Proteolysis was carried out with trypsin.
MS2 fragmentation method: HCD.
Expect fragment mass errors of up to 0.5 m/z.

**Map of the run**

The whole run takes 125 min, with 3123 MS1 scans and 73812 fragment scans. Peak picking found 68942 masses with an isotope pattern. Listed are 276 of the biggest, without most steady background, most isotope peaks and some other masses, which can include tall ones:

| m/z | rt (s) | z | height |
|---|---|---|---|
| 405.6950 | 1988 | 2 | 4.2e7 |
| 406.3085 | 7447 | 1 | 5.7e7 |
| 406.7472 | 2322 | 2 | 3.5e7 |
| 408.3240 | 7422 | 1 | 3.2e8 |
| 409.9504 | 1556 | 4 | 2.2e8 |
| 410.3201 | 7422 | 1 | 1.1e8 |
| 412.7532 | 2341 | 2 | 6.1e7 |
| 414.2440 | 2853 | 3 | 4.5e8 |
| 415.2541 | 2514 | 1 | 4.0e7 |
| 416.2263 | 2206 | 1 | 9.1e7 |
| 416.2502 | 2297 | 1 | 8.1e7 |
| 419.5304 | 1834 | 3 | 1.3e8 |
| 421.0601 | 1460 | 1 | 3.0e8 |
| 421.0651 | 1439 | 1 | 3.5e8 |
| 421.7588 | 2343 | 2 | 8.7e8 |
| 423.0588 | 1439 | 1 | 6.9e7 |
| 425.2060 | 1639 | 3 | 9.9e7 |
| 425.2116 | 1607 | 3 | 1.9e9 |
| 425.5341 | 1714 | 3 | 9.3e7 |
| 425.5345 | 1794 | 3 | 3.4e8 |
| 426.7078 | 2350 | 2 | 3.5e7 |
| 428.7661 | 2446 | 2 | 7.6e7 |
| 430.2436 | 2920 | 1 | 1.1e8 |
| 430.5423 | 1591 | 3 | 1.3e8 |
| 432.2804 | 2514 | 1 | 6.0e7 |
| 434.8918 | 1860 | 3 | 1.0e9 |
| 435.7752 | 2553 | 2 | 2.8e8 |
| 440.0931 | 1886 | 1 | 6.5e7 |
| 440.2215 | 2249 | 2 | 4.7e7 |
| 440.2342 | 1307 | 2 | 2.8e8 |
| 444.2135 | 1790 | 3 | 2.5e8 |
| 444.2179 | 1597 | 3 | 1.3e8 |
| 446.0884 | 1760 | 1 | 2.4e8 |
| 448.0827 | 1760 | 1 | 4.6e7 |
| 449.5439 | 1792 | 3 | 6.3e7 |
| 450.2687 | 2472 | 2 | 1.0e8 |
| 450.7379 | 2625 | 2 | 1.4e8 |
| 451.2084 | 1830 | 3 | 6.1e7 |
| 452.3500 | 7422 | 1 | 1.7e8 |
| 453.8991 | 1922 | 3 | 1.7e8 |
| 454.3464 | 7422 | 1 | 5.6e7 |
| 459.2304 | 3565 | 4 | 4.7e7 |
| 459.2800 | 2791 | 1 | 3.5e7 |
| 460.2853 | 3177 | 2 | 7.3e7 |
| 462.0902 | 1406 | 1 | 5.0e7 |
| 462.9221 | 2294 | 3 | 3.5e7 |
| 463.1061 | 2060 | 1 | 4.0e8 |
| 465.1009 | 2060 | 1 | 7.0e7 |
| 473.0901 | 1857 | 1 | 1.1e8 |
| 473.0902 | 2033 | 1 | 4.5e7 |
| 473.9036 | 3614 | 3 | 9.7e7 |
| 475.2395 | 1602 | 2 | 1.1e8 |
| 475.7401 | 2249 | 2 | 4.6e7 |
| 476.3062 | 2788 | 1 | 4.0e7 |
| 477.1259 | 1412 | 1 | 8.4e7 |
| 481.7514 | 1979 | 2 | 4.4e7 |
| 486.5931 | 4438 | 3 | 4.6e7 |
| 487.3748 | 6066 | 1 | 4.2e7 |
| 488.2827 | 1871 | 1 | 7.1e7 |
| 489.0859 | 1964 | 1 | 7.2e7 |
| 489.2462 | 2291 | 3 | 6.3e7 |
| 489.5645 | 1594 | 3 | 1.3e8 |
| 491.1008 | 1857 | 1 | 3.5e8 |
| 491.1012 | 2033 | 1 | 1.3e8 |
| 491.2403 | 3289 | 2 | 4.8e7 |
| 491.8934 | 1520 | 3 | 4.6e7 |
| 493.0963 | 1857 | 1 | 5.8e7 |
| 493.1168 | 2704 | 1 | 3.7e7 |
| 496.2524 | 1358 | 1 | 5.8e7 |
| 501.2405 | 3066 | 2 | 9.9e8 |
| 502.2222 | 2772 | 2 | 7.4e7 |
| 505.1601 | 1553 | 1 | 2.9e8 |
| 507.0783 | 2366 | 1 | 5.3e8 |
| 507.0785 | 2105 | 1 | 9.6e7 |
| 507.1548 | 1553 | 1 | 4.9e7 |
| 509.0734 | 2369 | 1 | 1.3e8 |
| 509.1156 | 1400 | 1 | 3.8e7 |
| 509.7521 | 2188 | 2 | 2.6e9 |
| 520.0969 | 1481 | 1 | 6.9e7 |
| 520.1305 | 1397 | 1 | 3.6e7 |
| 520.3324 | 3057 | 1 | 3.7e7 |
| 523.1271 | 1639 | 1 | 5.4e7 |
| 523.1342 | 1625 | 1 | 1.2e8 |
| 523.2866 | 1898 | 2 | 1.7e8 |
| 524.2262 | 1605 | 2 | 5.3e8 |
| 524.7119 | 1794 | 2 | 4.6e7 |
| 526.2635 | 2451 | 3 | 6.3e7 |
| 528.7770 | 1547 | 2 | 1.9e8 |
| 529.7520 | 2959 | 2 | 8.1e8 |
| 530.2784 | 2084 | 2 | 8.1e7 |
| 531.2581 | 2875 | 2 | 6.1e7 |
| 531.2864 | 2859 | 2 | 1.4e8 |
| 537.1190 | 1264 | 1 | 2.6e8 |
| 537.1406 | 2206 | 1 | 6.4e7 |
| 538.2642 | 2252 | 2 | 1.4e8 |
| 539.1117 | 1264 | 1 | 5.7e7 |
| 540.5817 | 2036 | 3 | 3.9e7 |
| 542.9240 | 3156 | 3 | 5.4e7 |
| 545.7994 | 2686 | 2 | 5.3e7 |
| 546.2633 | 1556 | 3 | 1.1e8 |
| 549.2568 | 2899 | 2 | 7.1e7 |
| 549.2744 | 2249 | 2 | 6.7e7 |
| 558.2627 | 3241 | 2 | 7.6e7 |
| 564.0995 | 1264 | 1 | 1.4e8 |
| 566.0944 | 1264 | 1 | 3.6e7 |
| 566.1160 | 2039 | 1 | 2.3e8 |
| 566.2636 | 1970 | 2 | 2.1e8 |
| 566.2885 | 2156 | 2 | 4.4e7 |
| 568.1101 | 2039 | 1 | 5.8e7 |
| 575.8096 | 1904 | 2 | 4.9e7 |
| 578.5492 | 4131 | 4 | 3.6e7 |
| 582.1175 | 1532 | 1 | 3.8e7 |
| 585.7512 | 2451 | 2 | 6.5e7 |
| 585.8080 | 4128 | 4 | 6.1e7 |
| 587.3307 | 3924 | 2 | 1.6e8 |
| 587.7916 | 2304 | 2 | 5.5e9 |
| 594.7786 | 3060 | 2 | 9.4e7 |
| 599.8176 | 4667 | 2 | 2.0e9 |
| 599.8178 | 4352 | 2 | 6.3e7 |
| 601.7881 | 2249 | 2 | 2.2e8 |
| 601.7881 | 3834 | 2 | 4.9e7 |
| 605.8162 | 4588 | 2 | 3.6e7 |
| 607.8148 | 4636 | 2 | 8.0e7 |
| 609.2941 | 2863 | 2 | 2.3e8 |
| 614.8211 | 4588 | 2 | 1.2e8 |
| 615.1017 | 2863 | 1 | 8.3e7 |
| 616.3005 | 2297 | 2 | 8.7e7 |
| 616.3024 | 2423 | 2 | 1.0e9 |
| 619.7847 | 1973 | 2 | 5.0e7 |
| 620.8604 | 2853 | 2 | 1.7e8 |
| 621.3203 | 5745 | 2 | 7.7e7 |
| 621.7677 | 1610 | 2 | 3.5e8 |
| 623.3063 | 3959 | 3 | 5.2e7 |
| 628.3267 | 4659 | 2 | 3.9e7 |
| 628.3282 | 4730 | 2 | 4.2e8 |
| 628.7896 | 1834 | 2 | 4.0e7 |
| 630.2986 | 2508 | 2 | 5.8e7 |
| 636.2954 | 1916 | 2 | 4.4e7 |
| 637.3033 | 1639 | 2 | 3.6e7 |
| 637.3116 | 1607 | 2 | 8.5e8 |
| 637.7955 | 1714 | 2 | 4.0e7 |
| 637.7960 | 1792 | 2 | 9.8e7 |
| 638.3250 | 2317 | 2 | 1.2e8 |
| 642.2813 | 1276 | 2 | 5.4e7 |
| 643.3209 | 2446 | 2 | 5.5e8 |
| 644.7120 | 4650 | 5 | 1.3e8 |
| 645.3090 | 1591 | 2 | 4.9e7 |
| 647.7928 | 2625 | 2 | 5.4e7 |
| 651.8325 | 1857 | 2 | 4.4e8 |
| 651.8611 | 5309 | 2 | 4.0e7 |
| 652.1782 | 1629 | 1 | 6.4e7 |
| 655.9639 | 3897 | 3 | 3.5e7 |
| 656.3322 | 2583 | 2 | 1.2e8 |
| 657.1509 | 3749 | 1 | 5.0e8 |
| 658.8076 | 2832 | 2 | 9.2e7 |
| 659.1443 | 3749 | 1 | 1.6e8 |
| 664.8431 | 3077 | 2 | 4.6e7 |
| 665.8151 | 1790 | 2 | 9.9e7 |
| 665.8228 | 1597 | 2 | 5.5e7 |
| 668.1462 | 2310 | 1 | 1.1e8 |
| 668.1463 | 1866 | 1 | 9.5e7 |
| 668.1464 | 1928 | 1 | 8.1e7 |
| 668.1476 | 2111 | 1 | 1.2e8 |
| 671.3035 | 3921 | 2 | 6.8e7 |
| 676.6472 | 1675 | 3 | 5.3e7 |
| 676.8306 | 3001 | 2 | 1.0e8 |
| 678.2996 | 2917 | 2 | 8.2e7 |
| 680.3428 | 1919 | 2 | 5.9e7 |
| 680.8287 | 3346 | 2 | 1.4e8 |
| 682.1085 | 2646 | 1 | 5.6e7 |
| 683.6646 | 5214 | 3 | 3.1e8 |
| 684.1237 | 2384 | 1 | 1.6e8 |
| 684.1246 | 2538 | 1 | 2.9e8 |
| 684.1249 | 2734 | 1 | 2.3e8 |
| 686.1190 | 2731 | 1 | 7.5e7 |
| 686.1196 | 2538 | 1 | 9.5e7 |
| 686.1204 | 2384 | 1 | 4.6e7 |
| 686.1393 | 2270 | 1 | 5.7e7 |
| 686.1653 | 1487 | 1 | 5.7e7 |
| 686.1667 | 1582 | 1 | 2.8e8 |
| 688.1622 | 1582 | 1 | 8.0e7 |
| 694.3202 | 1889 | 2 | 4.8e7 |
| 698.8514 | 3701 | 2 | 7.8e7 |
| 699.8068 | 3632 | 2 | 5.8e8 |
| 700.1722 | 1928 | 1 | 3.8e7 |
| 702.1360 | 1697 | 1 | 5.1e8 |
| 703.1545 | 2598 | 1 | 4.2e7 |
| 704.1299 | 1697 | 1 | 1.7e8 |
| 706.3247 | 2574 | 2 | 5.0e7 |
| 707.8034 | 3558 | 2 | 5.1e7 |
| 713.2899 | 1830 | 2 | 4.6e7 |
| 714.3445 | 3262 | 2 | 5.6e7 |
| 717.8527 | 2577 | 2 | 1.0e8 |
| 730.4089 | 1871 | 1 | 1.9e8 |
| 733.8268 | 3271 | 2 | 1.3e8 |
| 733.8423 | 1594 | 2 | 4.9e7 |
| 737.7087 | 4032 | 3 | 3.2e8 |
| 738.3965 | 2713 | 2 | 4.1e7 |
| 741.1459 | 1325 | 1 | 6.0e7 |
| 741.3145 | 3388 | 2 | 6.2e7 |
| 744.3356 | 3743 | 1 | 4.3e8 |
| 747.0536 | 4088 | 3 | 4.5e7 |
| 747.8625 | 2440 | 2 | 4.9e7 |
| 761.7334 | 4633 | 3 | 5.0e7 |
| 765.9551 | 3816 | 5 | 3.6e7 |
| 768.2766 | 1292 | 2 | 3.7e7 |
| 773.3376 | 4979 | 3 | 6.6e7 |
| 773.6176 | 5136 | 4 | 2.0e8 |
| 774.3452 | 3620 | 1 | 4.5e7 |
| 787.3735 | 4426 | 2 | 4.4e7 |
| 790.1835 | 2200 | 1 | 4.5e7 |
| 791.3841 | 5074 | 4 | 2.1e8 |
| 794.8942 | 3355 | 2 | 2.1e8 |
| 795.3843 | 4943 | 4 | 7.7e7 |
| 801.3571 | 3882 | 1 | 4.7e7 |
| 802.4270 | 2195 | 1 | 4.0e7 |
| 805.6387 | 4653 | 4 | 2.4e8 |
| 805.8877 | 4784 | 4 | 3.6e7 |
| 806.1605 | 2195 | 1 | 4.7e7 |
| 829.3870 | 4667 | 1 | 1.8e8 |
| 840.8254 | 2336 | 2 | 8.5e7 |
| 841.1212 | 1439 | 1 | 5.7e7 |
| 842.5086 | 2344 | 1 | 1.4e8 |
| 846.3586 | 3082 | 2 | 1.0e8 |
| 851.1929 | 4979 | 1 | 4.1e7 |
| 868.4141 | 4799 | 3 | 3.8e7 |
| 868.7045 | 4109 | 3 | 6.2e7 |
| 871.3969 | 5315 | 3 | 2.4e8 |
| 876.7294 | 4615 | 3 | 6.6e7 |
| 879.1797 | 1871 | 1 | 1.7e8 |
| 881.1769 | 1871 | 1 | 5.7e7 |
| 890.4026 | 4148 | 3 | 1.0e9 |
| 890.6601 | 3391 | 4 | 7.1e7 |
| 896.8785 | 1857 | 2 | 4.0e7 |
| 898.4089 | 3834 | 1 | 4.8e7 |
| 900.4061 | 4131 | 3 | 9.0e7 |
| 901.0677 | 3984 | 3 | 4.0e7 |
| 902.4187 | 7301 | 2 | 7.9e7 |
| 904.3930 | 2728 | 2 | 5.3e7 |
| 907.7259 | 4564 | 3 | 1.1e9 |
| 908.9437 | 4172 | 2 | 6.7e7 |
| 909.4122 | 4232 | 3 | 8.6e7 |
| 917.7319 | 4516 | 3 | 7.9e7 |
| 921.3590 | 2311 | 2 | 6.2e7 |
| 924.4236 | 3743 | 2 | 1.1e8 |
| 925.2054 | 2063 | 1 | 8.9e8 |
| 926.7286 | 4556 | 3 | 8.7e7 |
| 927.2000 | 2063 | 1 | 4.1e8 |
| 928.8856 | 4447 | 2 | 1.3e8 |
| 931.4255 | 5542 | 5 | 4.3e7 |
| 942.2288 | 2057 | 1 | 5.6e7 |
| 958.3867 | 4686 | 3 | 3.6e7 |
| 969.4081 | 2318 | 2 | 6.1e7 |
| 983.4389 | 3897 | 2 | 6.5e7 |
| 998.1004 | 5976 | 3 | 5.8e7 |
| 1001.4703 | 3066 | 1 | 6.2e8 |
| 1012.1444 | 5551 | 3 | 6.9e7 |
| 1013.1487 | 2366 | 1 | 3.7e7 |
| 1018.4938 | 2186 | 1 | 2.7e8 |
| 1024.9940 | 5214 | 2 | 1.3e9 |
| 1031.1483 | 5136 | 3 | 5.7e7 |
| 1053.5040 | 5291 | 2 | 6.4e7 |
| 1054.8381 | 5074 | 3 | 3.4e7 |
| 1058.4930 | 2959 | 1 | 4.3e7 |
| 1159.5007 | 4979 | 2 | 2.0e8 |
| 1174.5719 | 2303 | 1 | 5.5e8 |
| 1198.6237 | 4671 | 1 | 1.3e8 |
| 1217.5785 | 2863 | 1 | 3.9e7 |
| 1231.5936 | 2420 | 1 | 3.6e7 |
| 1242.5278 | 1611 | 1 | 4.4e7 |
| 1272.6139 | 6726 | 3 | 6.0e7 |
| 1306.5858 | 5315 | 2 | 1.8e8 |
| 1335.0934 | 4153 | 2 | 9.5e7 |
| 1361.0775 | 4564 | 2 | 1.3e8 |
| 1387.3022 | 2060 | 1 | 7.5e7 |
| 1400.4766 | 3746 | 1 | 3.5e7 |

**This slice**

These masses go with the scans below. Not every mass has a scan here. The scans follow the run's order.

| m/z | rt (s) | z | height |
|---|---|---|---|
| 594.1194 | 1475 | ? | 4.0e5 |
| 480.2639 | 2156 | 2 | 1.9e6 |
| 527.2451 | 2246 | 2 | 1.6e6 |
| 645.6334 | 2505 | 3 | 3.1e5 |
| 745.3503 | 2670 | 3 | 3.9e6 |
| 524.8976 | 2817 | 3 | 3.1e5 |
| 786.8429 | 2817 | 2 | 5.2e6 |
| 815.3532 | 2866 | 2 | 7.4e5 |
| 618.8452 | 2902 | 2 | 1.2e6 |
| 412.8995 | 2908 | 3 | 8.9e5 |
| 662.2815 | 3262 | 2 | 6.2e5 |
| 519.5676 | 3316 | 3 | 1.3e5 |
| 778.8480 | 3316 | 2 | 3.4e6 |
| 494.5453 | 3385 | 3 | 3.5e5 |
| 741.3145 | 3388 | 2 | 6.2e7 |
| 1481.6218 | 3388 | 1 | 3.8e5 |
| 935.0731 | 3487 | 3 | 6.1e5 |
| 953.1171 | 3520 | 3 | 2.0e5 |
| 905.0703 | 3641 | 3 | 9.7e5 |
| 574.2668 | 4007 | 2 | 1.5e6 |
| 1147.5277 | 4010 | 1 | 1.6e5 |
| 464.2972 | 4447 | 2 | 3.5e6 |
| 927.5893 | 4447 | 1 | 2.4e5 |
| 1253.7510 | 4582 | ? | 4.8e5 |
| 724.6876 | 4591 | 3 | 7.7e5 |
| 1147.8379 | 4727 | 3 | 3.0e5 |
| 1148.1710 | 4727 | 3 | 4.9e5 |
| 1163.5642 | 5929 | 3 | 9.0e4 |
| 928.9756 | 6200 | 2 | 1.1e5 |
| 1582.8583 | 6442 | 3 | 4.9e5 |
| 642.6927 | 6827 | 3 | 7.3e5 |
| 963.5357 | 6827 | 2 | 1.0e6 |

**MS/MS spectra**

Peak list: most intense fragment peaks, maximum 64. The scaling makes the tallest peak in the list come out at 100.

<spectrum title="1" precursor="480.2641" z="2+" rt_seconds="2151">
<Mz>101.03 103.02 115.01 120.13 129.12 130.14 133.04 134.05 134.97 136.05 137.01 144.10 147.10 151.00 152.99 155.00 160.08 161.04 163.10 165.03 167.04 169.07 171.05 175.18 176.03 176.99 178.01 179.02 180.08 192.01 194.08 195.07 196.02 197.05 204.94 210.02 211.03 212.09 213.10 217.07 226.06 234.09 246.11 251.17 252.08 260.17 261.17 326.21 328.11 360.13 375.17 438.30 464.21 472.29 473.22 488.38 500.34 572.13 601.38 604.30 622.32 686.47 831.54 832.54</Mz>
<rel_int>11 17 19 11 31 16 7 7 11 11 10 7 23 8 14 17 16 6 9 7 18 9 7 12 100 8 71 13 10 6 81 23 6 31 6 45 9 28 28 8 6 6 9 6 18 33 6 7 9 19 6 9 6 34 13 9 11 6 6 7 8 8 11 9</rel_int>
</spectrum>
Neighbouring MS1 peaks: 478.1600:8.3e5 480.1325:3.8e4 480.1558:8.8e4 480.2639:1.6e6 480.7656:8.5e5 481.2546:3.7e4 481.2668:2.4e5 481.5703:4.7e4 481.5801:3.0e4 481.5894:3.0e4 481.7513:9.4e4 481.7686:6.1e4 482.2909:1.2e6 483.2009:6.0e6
Peak labels: y1 147.10 | y2 260.17 | y3 375.17 | y7 831.54 | b2 226.06 | y1-18 129.12 | a1 101.03 | imm(F) 120.13
Matches: {"KPFPDDLK": "50%", "KPFDPDLK": "10%", "QPVYPEVK": "10%"}
The evidence is split between these peptides.

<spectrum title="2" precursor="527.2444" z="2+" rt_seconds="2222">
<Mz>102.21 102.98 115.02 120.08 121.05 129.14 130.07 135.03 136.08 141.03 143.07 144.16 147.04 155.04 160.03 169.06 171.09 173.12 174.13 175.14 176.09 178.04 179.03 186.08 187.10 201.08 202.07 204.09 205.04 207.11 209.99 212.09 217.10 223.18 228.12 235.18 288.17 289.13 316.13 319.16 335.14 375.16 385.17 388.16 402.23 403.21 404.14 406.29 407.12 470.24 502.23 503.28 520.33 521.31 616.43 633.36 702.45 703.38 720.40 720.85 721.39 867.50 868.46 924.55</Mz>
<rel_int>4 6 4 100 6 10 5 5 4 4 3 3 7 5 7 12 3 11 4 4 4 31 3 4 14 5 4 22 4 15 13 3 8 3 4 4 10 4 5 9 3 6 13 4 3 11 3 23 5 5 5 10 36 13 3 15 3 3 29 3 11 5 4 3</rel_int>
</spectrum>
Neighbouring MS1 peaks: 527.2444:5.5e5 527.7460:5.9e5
Peak labels: y1 147.04 | y2 204.09 | y3 319.16 | y4 406.29 | y5 520.33 | y6 633.36 | y7 720.40 | y8 867.50 | y9 924.55 | b2 187.10 | y1-18 129.14 | y2-18 186.08 | y4-18 388.16 | y5-18 502.23 | y5-17 503.28 | y7-18 702.45 | b2-18 169.06 | b3-18 316.13 | b4-18 403.21 | imm(F) 120.08 | b4-18+i 404.14 | y4+i 407.12 | y5+i 521.31
Matches: {"EGFSLNSDGK": "99%"}

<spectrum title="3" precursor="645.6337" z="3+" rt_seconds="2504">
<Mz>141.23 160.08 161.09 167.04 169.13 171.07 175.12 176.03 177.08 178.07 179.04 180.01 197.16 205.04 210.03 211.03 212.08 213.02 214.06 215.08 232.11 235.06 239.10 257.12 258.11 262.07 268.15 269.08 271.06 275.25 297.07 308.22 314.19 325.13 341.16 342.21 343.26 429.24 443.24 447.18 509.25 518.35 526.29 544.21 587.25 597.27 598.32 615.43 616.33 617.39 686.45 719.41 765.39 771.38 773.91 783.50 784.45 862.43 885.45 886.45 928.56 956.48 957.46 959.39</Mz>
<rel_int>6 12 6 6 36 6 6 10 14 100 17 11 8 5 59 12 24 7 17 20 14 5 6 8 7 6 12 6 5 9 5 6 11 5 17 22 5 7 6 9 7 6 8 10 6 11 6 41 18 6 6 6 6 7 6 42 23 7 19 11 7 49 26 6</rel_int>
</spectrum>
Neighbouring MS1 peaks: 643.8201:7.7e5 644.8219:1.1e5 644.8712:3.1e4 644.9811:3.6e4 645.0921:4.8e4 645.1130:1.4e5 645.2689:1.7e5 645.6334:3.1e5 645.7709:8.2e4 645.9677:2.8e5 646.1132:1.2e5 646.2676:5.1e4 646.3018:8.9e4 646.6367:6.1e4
Peak labels: y2 275.25 | y4 447.18 | y5 518.35 | y6 615.43 | y6^2 308.22 | y7 686.45 | y8 783.50 | b1 205.04 | b2 342.21 | b7 885.45 | b7^2 443.24 | b8 956.48 | y4-18 429.24 | a2 314.19 | y6+i 616.33 | y8+i 784.45 | b7+i 886.45 | b8+i 957.46
Matches: {"(cam)-FHPDTDDAPVPAPAGDQK": "60%", "FH(cam)PDTDDAPVPAPAGDQK": "15%"}
These differ only in where the modification sits.

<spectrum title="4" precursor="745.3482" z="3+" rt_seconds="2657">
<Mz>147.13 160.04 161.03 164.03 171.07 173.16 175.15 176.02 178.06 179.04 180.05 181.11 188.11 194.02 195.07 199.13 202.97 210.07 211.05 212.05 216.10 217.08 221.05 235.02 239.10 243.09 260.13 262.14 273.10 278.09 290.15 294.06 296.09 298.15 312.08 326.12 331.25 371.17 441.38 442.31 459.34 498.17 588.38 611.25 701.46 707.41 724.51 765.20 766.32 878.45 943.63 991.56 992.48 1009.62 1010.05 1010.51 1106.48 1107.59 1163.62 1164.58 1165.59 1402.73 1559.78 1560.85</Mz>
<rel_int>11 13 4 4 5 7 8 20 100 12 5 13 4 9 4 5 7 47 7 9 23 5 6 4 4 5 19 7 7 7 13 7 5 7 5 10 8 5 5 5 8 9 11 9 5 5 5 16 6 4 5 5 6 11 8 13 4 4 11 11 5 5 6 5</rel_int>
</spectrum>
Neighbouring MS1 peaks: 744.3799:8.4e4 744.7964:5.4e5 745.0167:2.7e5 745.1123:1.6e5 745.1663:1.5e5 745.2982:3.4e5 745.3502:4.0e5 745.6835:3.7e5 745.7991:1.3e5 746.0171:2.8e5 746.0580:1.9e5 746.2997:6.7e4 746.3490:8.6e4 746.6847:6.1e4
Peak labels: y1 175.15 | y3^2 212.05 | y4^2 290.15 | y5 765.20 | y8 1106.48 | b2 216.10 | b3 273.10 | b9 943.63 | y7-18 991.56 | y7-17 992.48 | y9-18^2 588.38 | b2-17 199.13 | a2 188.11 | y17^2 or y7 1009.62 | y5+i 766.32
Matches: {"TNGC(cam)PGRLSPSPEDWRM(ox)TR isolated at M+1": "80%"}

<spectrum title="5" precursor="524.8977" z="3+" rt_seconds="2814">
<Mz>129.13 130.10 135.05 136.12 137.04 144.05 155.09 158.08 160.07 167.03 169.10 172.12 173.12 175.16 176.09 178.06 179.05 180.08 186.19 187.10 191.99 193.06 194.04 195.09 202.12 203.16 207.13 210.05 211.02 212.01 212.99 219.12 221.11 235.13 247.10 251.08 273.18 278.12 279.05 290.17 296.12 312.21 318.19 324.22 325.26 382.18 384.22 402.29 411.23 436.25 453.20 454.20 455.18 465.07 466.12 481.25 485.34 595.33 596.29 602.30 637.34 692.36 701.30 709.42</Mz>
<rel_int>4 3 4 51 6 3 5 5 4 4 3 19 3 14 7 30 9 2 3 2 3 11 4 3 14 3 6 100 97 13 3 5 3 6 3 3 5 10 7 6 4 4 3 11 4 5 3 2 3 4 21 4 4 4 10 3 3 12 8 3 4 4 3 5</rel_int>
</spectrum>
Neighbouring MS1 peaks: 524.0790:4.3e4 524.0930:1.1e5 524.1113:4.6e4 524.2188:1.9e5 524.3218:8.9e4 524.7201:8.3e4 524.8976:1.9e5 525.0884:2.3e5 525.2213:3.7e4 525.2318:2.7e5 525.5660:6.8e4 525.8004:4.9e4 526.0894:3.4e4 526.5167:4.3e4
Peak labels: y1 175.16 | y2 290.17 | y3 453.20 | y5 595.33 | y6 709.42 | b2 235.13 | b3 382.18 | b4 481.25 | b6 701.30 | y2-17 273.18 | a2 207.13 | imm(Y) 136.12 | y3+i 454.20
Matches: {"YAM(ox)VYGYNAAYDR": "99%"}

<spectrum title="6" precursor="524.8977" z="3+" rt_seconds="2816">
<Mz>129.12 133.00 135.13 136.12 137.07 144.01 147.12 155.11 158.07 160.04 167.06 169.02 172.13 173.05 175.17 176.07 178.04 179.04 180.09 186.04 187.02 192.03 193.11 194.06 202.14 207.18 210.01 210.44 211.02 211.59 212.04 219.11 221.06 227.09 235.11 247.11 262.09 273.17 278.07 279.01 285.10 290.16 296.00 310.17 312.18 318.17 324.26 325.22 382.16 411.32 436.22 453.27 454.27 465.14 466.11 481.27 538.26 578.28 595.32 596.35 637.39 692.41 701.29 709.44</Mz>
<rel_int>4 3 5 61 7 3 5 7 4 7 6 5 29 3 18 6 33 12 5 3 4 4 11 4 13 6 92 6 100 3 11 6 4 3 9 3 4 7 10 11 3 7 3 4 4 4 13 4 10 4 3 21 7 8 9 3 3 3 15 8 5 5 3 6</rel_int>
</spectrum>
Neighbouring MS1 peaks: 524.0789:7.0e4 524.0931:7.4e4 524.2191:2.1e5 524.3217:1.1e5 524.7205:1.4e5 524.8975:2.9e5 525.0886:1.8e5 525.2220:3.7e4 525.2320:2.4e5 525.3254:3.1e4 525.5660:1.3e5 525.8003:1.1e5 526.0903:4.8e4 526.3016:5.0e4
Same precursor as scan 5 and at about the same time. Recurring here: that scan's b3, b4, b6, y1, y2, y3, y5 and y6.
Peak labels: y1 175.17 | y2 290.16 | y3 453.27 | y5 595.32 | y6 709.44 | b2 235.11 | b3 382.16 | b4 481.27 | b6 701.29 | y1-17 158.07 | y2-17 273.17 | y5-17 578.28 | a2 207.18 | imm(Y) 136.12 | y3+i 454.27
Matches: {"YAM(ox)VYGYNAAYDR": "99%"}

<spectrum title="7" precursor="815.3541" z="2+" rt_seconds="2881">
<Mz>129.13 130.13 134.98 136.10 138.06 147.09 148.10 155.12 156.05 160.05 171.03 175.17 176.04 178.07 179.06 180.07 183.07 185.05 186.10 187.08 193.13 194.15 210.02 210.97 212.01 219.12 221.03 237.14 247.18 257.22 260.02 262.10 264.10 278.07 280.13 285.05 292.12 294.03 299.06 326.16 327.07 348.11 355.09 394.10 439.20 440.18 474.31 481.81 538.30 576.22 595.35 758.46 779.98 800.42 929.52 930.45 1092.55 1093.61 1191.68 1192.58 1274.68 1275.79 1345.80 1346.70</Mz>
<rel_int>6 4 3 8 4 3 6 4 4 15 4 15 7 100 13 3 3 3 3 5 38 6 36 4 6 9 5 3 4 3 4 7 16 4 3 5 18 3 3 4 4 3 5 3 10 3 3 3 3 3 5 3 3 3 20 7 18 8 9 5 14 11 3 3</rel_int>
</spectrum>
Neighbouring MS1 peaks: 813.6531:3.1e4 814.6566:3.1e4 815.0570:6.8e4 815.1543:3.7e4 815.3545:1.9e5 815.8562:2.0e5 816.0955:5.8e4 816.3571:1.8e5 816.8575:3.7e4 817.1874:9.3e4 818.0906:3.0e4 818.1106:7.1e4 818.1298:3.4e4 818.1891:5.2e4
Relative to scan 5, this peptide measures about 57.02 Da heavier. Shared peaks include scan 5's y1 and y5. Shifted by that mass: that scan's b2 to 292.12, b3 to 439.20, b4 to 538.30, b6 to 758.46.
Peak labels: y1 175.17 | y5 595.35 | y8 929.52 | y9 1092.55 | y10 1191.68 | b1 221.03 | b2 292.12 | b3 439.20 | b4 538.30 | b6 758.46 | a1 193.13 | a2 264.10 | imm(Y) 136.10 | b3+i 440.18 | y8+i 930.45 | y9+i 1093.61 | y10+i 1192.58
Matches: {"(cam)-YAM(ox)VYGYNAAYDR": "90%"}

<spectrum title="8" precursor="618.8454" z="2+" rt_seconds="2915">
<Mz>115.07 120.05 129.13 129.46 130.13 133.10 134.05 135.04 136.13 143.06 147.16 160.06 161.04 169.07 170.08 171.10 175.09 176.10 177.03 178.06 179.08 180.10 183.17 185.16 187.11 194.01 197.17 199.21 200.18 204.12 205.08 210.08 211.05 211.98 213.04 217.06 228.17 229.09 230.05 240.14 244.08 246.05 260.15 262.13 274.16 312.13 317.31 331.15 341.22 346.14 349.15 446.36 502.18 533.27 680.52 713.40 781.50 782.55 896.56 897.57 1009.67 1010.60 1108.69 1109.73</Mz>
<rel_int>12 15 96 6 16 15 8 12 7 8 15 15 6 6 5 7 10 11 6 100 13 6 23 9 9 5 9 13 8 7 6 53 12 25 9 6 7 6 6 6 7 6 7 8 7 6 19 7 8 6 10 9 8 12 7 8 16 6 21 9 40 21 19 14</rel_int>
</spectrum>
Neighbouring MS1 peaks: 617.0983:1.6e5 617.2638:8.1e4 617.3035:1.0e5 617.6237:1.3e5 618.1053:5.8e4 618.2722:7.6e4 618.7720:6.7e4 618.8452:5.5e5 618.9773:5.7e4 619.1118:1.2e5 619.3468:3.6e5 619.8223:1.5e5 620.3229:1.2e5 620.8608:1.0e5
Peak labels: y1 147.16 | y2 260.15 | y3 317.31 | y4 446.36 | y5 533.27 | y6 680.52 | y7 781.50 | y8 896.56 | y9 1009.67 | y10 1108.69 | b2 228.17 | y1-18 129.13 | imm(F) 120.05 | y7+i 782.55 | y8+i 897.57 | y9+i 1010.60 | y10+i 1109.73
Matches: {"KVLDTFSEGLK": "99%"}

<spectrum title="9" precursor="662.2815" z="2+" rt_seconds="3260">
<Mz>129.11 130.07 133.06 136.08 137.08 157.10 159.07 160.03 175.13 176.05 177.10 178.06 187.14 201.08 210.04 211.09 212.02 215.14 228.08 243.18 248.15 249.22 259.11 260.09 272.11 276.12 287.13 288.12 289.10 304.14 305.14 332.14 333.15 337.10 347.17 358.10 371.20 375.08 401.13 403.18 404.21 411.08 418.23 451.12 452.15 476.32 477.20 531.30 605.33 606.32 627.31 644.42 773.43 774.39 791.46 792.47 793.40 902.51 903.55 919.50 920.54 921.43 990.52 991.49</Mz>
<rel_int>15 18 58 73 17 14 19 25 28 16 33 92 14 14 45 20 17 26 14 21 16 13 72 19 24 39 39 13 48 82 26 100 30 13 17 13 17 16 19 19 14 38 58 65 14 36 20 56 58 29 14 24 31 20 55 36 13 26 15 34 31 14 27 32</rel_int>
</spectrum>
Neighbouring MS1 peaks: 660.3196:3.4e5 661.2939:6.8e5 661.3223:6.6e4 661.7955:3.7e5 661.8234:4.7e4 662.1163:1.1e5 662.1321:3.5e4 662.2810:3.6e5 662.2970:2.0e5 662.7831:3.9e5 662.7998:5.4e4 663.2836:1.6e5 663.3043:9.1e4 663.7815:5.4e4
Peak labels: y2 177.10 | y3 337.10 | y7 793.40 | b2 289.10 | b3 418.23 | b4 531.30 | b5 644.42 | b6 773.43 | b2-17 272.11 | b3-17 401.13 | b5-17 627.31 | a1 133.06 | b6+i 774.39
Matches: {"C(cam)QEILEVDC(cam)SA": "99%"}

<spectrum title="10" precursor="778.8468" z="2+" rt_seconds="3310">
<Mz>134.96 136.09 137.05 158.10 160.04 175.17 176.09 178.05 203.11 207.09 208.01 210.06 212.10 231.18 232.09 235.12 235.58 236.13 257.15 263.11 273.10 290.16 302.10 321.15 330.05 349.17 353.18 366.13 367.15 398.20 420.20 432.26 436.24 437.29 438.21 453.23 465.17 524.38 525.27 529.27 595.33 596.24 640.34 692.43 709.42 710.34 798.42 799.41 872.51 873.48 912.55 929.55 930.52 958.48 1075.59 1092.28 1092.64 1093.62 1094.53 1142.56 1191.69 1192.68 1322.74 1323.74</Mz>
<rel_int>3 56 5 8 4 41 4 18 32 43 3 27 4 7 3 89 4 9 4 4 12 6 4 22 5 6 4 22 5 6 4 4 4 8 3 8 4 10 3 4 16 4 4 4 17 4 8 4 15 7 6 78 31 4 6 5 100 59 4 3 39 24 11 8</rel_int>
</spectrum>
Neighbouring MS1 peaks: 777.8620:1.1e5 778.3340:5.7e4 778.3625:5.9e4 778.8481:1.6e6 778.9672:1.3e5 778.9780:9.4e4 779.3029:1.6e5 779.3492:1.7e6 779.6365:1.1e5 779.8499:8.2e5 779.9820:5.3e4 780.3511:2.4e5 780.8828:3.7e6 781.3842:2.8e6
Compared with scan 5, the neutral mass is about 15.99 Da lighter. Shared peaks include that scan's b2, y1, y2, y3, y5 and y6. Moved by the same mass: scan 5's b3 to 366.13.
Peak labels: y1 175.17 | y2 290.16 | y3 453.23 | y4 524.38 | y5 595.33 | y6 709.42 | y7 872.51 | y8 929.55 | y9 1092.64 | y10 1191.69 | y11 1322.74 | b2 235.12 | b3 366.13 | y1-17 158.10 | y3-17 436.24 | y6-17 692.43 | y8-17 912.55 | y9-17 1075.59 | a2 207.09 | a4 437.29 | b3+i 367.15 | y4+i 525.27 | y5+i 596.24 | y6+i 710.34 | y7+i 873.48 | y8+i 930.52 | y9+i 1093.62 | y10+i 1192.68 | y11+i 1323.74
Matches: {"YAMVYGYNAAYDR": "99%"}

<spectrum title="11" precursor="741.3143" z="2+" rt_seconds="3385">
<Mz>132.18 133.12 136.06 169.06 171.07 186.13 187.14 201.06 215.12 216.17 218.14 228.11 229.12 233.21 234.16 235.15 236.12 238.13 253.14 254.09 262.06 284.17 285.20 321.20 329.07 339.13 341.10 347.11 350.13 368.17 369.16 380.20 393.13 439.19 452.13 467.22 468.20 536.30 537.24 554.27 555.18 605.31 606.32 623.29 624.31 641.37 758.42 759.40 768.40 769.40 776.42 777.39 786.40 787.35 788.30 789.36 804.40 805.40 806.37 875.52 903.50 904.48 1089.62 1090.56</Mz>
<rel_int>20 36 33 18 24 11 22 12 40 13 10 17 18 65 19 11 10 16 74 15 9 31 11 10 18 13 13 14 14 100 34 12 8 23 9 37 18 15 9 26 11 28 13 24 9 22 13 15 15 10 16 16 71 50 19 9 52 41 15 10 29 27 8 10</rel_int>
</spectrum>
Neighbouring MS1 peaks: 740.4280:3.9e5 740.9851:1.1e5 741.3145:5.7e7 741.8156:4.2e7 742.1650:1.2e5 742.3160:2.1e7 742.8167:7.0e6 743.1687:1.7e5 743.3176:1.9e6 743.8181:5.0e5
Peak labels: y1 132.18 | y2 233.21 | y3 393.13 | b2 253.14 | b3 368.17 | b4 467.22 | b5 554.27 | b6 641.37 | b7 804.40 | b8 903.50 | b10 1089.62 | b3-18 350.13 | b5-18 536.30 | b6-18 623.29 | b7-18 786.40 | a4 439.19 | a7 776.42 | imm(Y) 136.06 | b3+i 369.16 | b5+i 555.18 | b6-18+i 624.31
Matches: {"DHDVSSYVEGC(cam)TL": "99%"}

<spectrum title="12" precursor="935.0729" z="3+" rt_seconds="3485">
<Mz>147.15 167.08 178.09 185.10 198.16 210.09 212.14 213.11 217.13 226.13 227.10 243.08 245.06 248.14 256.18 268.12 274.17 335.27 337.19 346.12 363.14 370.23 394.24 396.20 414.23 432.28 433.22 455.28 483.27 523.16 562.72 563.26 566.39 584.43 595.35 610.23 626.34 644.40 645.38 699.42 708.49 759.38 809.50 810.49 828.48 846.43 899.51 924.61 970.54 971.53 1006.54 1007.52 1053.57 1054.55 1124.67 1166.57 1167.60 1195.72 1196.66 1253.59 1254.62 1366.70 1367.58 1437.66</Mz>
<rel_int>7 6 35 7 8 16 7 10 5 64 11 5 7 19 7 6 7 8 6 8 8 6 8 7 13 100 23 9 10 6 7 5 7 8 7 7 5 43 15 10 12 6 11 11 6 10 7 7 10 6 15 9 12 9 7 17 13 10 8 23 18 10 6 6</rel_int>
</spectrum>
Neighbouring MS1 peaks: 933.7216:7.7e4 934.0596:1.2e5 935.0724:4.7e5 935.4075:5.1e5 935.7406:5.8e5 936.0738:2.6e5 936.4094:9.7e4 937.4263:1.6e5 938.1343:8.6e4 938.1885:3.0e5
Peak labels: y1 147.15 | y2 248.14 | y3 335.27 | y4 432.28 | y5^2 274.17 | y6 644.40 | y7 759.38 | y8 846.43 | y9 1006.54 | y11 1253.59 | b2 243.08 | b18^2 899.51 | y4-18 414.23 | y6-18 626.34 | y8-18 828.48 | b19-18^2 970.54 | a9 809.50 | b12 or y10 1166.57 | b14 or y12 1366.70 | y4+i 433.22 | y6+i 645.38 | y9+i 1007.52 | y11+i 1254.62
Matches: {"(ac)-AEPQPASGGLTDEAALSC(cam)C(cam)SDPDPSTK": "99%"}

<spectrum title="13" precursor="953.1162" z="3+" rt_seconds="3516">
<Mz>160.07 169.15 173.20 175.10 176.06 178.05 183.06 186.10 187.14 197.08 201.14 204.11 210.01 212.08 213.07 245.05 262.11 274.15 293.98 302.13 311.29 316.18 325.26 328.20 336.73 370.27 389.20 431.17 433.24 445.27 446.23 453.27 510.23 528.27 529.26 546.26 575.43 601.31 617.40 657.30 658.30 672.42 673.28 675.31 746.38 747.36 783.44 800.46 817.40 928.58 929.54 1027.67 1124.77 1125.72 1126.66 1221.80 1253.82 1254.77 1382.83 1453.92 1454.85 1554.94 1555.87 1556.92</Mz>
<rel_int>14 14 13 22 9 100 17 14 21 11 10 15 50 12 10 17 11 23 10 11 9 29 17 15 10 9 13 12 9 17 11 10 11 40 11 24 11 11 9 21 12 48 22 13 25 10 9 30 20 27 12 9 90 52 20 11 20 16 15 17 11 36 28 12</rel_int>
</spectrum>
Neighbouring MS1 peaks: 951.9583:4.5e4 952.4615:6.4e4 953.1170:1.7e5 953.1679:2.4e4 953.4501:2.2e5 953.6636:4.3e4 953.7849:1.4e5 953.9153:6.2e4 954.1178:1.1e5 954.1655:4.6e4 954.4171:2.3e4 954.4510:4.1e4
Peak labels: y1 175.10 | y3 389.20 | y5 575.43 | y6 672.42 | y6^2 336.73 | y7 800.46 | y8 928.58 | y9 1027.67 | y10 1124.77 | y11 1253.82 | y12 1382.83 | y13 1453.92 | y14 1554.94 | b2 201.14 | b3 316.18 | b4 445.27 | b5 546.26 | b6 675.31 | b7 746.38 | b8 817.40 | y7-17 783.44 | b5-18 528.27 | b6-18 657.30 | a2 173.20 | b5-18+i 529.26 | b6-18+i 658.30 | y6+i 673.28 | b7+i 747.36 | y8+i 929.54 | y10+i 1125.72 | y11+i 1254.77 | y13+i 1454.85 | y14+i 1555.87
Matches: {"(ac)-SADETEAAASTQVTAEEPVQQPSVVDR": "99%"}

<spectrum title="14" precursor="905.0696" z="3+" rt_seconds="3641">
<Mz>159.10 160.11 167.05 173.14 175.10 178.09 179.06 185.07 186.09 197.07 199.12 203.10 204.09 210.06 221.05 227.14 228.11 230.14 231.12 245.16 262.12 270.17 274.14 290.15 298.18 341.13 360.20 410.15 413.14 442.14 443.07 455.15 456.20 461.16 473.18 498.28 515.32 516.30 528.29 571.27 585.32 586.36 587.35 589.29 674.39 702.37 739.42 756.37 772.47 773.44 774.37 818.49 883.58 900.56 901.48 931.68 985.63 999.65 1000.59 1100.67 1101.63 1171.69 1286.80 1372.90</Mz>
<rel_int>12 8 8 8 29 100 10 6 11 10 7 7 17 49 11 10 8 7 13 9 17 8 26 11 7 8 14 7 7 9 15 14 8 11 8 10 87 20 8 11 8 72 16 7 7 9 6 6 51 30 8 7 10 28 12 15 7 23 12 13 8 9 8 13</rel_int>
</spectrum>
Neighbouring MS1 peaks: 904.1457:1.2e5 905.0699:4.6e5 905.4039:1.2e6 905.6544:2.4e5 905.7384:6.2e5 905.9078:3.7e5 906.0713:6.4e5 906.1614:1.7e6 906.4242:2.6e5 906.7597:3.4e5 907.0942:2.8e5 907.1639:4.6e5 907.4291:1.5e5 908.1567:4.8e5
Peak labels: y1 175.10 | y2 290.15 | y3^2 210.06 | y4 515.32 | y5 586.36 | y6 772.47 | y7 900.56 | y8 999.65 | y9 1100.67 | y10 1171.69 | y11 1286.80 | b2 231.12 | b3 360.20 | b4 461.16 | b5 589.29 | b6 702.37 | y4-17 498.28 | y7-17 883.58 | b5-18 571.27 | b7-17 756.37 | a2 203.10 | a6 674.39 | imm(W) 159.10 | y4+i 516.30 | y5+i 587.35 | y7+i 901.48 | y8+i 1000.59 | y9+i 1101.63
Matches: {"DDETQLAGGAGPEGEDATVQWAPQDR": "99%"}

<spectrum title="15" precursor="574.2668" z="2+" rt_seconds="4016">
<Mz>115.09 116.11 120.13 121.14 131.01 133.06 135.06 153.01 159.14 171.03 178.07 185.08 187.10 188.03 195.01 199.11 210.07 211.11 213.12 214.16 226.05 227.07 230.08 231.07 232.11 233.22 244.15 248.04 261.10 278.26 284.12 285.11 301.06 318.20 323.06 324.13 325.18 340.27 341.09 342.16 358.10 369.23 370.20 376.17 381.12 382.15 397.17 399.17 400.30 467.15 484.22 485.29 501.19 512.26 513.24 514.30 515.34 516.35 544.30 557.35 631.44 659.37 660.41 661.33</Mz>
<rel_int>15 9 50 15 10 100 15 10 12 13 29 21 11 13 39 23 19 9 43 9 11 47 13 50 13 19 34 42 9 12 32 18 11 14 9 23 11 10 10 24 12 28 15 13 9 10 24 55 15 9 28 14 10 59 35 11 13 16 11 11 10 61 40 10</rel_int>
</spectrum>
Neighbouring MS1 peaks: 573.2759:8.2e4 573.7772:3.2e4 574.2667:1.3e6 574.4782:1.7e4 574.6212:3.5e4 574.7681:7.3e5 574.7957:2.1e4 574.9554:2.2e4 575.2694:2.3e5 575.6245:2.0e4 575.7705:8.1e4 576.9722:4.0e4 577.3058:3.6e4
Peak labels: y1 133.06 | y2 248.04 | y3 376.17 | b2 213.12 | b3 342.16 | b4 399.17 | b5 512.26 | b6 659.37 | y1-18 115.09 | y2-18 230.08 | b2-18 195.01 | b3-18 324.13 | b4-18 381.12 | a2 185.08 | imm(F) 120.13 | b4+i 400.30
Matches: {"DPEGLFLQDN": "99%"}

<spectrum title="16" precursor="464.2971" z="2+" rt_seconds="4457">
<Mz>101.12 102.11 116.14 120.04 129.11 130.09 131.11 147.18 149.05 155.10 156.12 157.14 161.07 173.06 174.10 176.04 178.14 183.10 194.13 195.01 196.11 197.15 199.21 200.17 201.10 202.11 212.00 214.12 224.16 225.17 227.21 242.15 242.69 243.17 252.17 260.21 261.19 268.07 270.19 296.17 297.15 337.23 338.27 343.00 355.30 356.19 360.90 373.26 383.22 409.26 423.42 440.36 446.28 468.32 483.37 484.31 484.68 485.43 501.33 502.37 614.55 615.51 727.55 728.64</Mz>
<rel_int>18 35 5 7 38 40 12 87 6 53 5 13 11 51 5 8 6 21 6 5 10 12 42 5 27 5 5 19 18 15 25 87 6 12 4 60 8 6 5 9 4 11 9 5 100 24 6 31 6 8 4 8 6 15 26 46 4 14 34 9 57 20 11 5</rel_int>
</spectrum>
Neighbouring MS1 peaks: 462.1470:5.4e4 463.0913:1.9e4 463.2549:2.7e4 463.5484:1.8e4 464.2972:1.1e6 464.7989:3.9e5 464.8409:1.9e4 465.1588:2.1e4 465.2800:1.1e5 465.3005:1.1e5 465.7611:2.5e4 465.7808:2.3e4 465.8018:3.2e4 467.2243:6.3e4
Peak labels: y1 147.18 | y2 260.21 | y3 373.26 | y4 501.33 | y5 614.55 | y6 727.55 | b2 201.10 | y1-18 129.11 | y2-18 242.15 | y3-18 355.30 | y4-18 483.37 | b2-18 183.10 | b3-18 296.17 | b4-18 409.26 | a1 102.11 | a2 173.06 | y3-18+i 356.19 | y4+i 502.37 | y5+i 615.51 | y6+i 728.64
Matches: {"EALLQLLK": "99%"}

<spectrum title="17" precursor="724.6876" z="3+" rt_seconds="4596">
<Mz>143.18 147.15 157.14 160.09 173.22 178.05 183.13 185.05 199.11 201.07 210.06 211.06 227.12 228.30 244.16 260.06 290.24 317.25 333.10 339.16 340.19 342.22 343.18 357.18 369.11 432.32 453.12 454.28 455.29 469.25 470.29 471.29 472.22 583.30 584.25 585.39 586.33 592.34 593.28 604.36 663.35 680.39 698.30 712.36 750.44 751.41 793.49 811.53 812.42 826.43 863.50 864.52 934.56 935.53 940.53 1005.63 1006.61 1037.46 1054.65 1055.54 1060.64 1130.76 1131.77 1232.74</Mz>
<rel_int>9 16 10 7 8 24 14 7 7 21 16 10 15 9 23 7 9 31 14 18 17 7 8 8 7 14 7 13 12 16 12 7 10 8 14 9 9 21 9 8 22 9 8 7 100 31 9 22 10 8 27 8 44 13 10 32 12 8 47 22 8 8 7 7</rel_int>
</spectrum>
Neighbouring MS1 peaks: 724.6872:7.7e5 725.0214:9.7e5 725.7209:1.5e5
Peak labels: y1 147.15 | y3 317.25 | y4 432.32 | y5 592.34 | y6 663.35 | y7 750.44 | y8 863.50 | y9 934.56 | y10 1005.63 | y13 1232.74 | b3 357.18 | b4 472.22 | b6 698.30 | b7 811.53 | b8 940.53 | b10 1054.65 | b11^2 584.25 | b3-18 339.16 | b4-18 454.28 | b6-18 680.39 | b10-17 1037.46 | b7-18 or y16-18^2 793.49 | y5+i 593.28 | y7+i 751.41 | b7+i 812.42 | y8+i 864.52 | y9+i 935.53 | y10+i 1006.61 | b10+i 1055.54
Matches: {"EVQDPELEGGLAAISAC(cam)DGLK": "99%"}

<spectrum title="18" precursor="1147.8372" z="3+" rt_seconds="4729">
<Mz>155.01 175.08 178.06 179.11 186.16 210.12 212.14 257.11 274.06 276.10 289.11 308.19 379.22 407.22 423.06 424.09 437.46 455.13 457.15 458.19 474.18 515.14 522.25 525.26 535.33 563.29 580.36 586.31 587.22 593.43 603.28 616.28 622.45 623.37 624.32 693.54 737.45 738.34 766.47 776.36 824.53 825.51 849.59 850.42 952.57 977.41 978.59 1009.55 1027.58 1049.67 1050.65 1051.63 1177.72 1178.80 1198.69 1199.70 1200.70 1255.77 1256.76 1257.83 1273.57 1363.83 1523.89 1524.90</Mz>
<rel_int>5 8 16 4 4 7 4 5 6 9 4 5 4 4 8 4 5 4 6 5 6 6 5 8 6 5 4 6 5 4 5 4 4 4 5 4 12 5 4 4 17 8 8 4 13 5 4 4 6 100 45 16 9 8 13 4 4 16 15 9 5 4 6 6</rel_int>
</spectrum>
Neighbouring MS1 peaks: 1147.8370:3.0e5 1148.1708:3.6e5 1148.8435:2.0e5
Peak labels: y1 175.08 | y3 437.46 | y5 593.43 | y7 737.45 | y8 824.53 | y10 952.57 | y11 1049.67 | y11^2 525.26 | y12 1177.72 | y14 1363.83 | y15 1523.89 | b2 308.19 | b3 423.06 | b4 522.25 | b10 1273.57 | b8-18 977.41 | y7+i 738.34 | y8+i 825.51 | b8-18+i 978.59 | y11+i 1050.65 | y12+i 1178.80 | y15+i 1524.90
Matches: {"FC(cam)DVQDETYDLLYQQC(cam)DAQPGASGSGVYVR": "99%"}

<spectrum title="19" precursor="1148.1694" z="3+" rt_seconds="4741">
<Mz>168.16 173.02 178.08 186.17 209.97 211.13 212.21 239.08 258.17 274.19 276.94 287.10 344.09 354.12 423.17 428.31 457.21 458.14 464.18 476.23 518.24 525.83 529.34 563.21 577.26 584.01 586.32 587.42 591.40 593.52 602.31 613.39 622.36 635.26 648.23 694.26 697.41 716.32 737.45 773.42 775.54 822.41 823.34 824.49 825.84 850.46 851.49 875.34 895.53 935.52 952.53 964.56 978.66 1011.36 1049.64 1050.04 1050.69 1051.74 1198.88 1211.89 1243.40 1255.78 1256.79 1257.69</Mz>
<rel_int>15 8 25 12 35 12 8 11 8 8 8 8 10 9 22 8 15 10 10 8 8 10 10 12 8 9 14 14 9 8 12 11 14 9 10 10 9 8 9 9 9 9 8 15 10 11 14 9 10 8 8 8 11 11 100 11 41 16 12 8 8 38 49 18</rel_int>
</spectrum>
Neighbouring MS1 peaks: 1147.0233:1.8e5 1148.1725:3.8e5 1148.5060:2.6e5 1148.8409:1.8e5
Peak labels: y2 274.19 | y5 593.52 | y7 737.45 | y8 824.49 | y9 895.53 | y10 952.53 | y11 1049.64 | b3 423.17 | y4-18 518.24 | y10-17 935.52 | a5 622.36
Matches: {"FC(cam)DVQDETYDLLYQQC(cam)DAQPGASGSGVYVR isolated at M+1": "45%", "FC(cam)DVQ(deam)DETYDLLYQQC(cam)DAQPGASGSGVYVR": "25%", "FC(cam)DVQDETYDLLYQ(deam)QC(cam)DAQPGASGSGVYVR": "5%", "FC(cam)DVQDETYDLLYQQ(deam)C(cam)DAQPGASGSGVYVR": "5%"}
Either deamidation, or the instrument picked a heavier isotope.

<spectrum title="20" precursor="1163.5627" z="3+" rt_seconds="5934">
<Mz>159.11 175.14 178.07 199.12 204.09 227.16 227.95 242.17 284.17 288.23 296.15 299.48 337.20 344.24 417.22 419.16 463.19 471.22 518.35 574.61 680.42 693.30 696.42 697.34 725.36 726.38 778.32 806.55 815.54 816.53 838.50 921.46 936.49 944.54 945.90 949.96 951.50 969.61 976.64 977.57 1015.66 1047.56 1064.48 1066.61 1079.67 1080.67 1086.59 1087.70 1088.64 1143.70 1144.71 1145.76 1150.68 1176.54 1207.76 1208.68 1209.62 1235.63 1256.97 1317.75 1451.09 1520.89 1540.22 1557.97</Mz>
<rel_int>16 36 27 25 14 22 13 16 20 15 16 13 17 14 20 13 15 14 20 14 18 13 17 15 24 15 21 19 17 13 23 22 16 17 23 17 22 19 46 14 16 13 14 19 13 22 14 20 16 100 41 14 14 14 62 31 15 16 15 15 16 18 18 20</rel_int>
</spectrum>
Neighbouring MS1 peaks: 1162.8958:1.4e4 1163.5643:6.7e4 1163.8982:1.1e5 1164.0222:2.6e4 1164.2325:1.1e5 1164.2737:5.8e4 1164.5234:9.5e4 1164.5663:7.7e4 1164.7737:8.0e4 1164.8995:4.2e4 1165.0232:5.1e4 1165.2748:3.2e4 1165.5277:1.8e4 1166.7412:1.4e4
Peak labels: y1 175.14 | y2 288.23 | y3 417.22 | y4 518.35 | y9 1079.67 | y10 1150.68 | y11 1207.76 | y14 1520.89 | y18^2 969.61 | b5 693.30 | b6 806.55 | b8 1064.48 | b3-18 419.16 | b8-17 1047.56 | b10-17 1235.63 | imm(W) 159.11 | y11+i 1208.68
Matches: {"YWSQQIEESTTVVTSQTAEIGAAEM(ox)TLTELR": "90%"}

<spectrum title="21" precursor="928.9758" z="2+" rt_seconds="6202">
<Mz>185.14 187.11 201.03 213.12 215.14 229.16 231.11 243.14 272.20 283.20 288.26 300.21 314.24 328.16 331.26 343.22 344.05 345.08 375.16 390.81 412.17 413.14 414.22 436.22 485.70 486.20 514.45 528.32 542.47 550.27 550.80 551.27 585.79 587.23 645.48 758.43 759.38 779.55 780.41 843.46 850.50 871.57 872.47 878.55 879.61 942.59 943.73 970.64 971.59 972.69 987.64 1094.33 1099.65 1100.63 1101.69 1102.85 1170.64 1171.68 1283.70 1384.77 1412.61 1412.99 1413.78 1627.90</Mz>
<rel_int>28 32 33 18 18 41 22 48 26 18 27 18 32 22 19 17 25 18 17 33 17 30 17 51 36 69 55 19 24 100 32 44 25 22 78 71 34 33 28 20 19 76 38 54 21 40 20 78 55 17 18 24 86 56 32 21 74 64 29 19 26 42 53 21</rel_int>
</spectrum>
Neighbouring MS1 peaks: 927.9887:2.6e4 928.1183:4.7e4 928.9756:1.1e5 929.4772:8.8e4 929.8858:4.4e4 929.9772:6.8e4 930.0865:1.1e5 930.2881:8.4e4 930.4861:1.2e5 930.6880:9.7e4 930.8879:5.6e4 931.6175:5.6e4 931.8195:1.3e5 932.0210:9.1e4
Peak labels: y2 231.11 | b2 272.20 | b9 970.64 | b11 1170.64 | b11^2 585.79 | b12 1283.70 | b13 1412.99 | y2-18 213.12 | y3-18 328.16 | a8 843.46 | b7 or y7 758.43 | b8 or y16^2 871.57 | y10 or b10 1099.65 | b9+i 971.59 | b11+i 1171.68
Matches: {"DRPSAAC(cam)IVEALEVDVL": "99%"}

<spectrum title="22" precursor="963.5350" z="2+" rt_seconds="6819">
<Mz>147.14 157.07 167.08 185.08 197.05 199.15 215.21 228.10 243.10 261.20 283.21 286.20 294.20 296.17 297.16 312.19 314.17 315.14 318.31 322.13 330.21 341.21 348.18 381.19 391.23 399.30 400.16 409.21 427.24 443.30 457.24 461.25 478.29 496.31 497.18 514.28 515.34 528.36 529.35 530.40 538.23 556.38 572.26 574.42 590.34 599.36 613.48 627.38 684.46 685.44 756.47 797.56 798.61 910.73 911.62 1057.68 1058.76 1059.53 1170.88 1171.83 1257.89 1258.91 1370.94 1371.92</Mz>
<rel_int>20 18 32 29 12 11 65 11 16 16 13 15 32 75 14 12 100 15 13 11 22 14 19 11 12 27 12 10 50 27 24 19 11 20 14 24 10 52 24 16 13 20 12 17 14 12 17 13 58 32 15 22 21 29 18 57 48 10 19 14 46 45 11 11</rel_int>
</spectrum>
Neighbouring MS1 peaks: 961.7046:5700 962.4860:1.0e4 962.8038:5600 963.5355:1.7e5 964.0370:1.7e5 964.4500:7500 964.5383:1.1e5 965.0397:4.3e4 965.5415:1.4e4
Peak labels: y1 147.14 | y2 294.20 | y3 457.24 | y4 528.36 | y5 627.38 | y6 684.46 | y7 797.56 | y8 910.73 | y9 1057.68 | y10 1170.88 | y11 1257.89 | y12 1370.94 | b2 243.10 | b4 427.24 | b5 556.38 | b7 756.47 | b3-18 322.13 | b4-18 409.21 | b5-18 538.23 | a2 215.21 | a3 312.19 | a4 399.30 | y4+i 529.35 | y6+i 685.44 | y8+i 911.62 | y9+i 1058.76 | y10+i 1171.83 | y11+i 1258.91 | y12+i 1371.92
Matches: {"ELPSEISIFLLGVAYFK": "99%"}

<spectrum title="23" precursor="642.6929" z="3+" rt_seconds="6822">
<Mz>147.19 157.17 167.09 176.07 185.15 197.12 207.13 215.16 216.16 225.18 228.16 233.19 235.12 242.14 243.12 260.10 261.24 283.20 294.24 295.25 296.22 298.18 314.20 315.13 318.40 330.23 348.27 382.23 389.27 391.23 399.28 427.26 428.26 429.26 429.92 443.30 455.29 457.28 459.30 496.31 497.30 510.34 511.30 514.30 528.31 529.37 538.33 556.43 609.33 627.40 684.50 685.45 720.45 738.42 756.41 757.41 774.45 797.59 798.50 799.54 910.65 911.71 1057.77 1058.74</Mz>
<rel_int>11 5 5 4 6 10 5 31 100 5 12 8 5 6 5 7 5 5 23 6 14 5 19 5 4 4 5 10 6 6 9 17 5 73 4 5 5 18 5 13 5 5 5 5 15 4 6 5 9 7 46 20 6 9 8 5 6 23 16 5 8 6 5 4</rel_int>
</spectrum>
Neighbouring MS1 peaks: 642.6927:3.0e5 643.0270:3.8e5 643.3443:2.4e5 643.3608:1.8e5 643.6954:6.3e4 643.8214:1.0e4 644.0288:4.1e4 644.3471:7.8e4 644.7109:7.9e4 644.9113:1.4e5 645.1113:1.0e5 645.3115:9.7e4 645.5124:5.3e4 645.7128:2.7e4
Same neutral mass as scan 22, in a different charge state and at about the same time. Shared peaks include scan 22's y2, y3, y4, y5, y6, y7, y8 and y9.
Peak labels: y1 147.19 | y2 294.24 | y3 457.28 | y4 528.31 | y5 627.40 | y5^2 314.20 | y6 684.50 | y7 797.59 | y8 910.65 | y9 1057.77 | b4 427.26 | b7 756.41 | y4-18 510.34 | y5-18 609.33 | b2-18 225.18 | b5-18 538.33 | b7-18 738.42 | a2 215.16 | a4 or y7^2 399.28 | b4+i 428.26 | y6+i 685.45 | y8+i 911.71 | y9+i 1058.74
Matches: {"ELPSEISIFLLGVAYFK": "99%"}

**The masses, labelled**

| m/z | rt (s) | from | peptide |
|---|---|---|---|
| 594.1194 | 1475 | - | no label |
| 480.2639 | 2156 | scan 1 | KPFPDDLK (uncertain) |
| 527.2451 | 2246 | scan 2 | EGFSLNSDGK |
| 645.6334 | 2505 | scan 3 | (cam)-FHPDTDDAPVPAPAGDQK (uncertain) |
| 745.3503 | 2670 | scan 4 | TNGC(cam)PGRLSPSPEDWRM(ox)TR isolated at M+1 (uncertain) |
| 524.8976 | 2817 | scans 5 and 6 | YAM(ox)VYGYNAAYDR |
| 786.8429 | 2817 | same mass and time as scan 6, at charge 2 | YAM(ox)VYGYNAAYDR |
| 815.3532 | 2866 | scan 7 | (cam)-YAM(ox)VYGYNAAYDR |
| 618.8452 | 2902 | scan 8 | KVLDTFSEGLK |
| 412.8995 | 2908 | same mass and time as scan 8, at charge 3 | KVLDTFSEGLK |
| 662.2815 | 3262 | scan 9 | C(cam)QEILEVDC(cam)SA |
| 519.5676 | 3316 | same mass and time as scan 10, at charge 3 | YAMVYGYNAAYDR |
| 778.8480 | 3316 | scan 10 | YAMVYGYNAAYDR |
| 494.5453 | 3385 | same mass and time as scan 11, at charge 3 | DHDVSSYVEGC(cam)TL |
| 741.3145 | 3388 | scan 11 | DHDVSSYVEGC(cam)TL |
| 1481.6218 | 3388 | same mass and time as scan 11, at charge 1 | DHDVSSYVEGC(cam)TL |
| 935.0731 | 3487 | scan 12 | (ac)-AEPQPASGGLTDEAALSC(cam)C(cam)SDPDPSTK |
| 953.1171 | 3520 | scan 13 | (ac)-SADETEAAASTQVTAEEPVQQPSVVDR |
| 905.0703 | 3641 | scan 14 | DDETQLAGGAGPEGEDATVQWAPQDR |
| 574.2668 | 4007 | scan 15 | DPEGLFLQDN |
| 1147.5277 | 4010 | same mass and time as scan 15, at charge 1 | DPEGLFLQDN |
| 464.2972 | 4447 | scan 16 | EALLQLLK |
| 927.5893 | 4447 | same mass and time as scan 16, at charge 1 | EALLQLLK |
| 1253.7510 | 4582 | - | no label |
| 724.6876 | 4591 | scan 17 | EVQDPELEGGLAAISAC(cam)DGLK |
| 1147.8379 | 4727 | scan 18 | FC(cam)DVQDETYDLLYQQC(cam)DAQPGASGSGVYVR |
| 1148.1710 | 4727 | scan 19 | FC(cam)DVQDETYDLLYQQC(cam)DAQPGASGSGVYVR isolated at M+1 (uncertain) |
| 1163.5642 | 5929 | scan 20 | YWSQQIEESTTVVTSQTAEIGAAEM(ox)TLTELR |
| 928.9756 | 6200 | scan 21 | DRPSAAC(cam)IVEALEVDVL |
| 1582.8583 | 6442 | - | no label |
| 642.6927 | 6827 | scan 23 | ELPSEISIFLLGVAYFK |
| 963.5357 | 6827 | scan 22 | ELPSEISIFLLGVAYFK |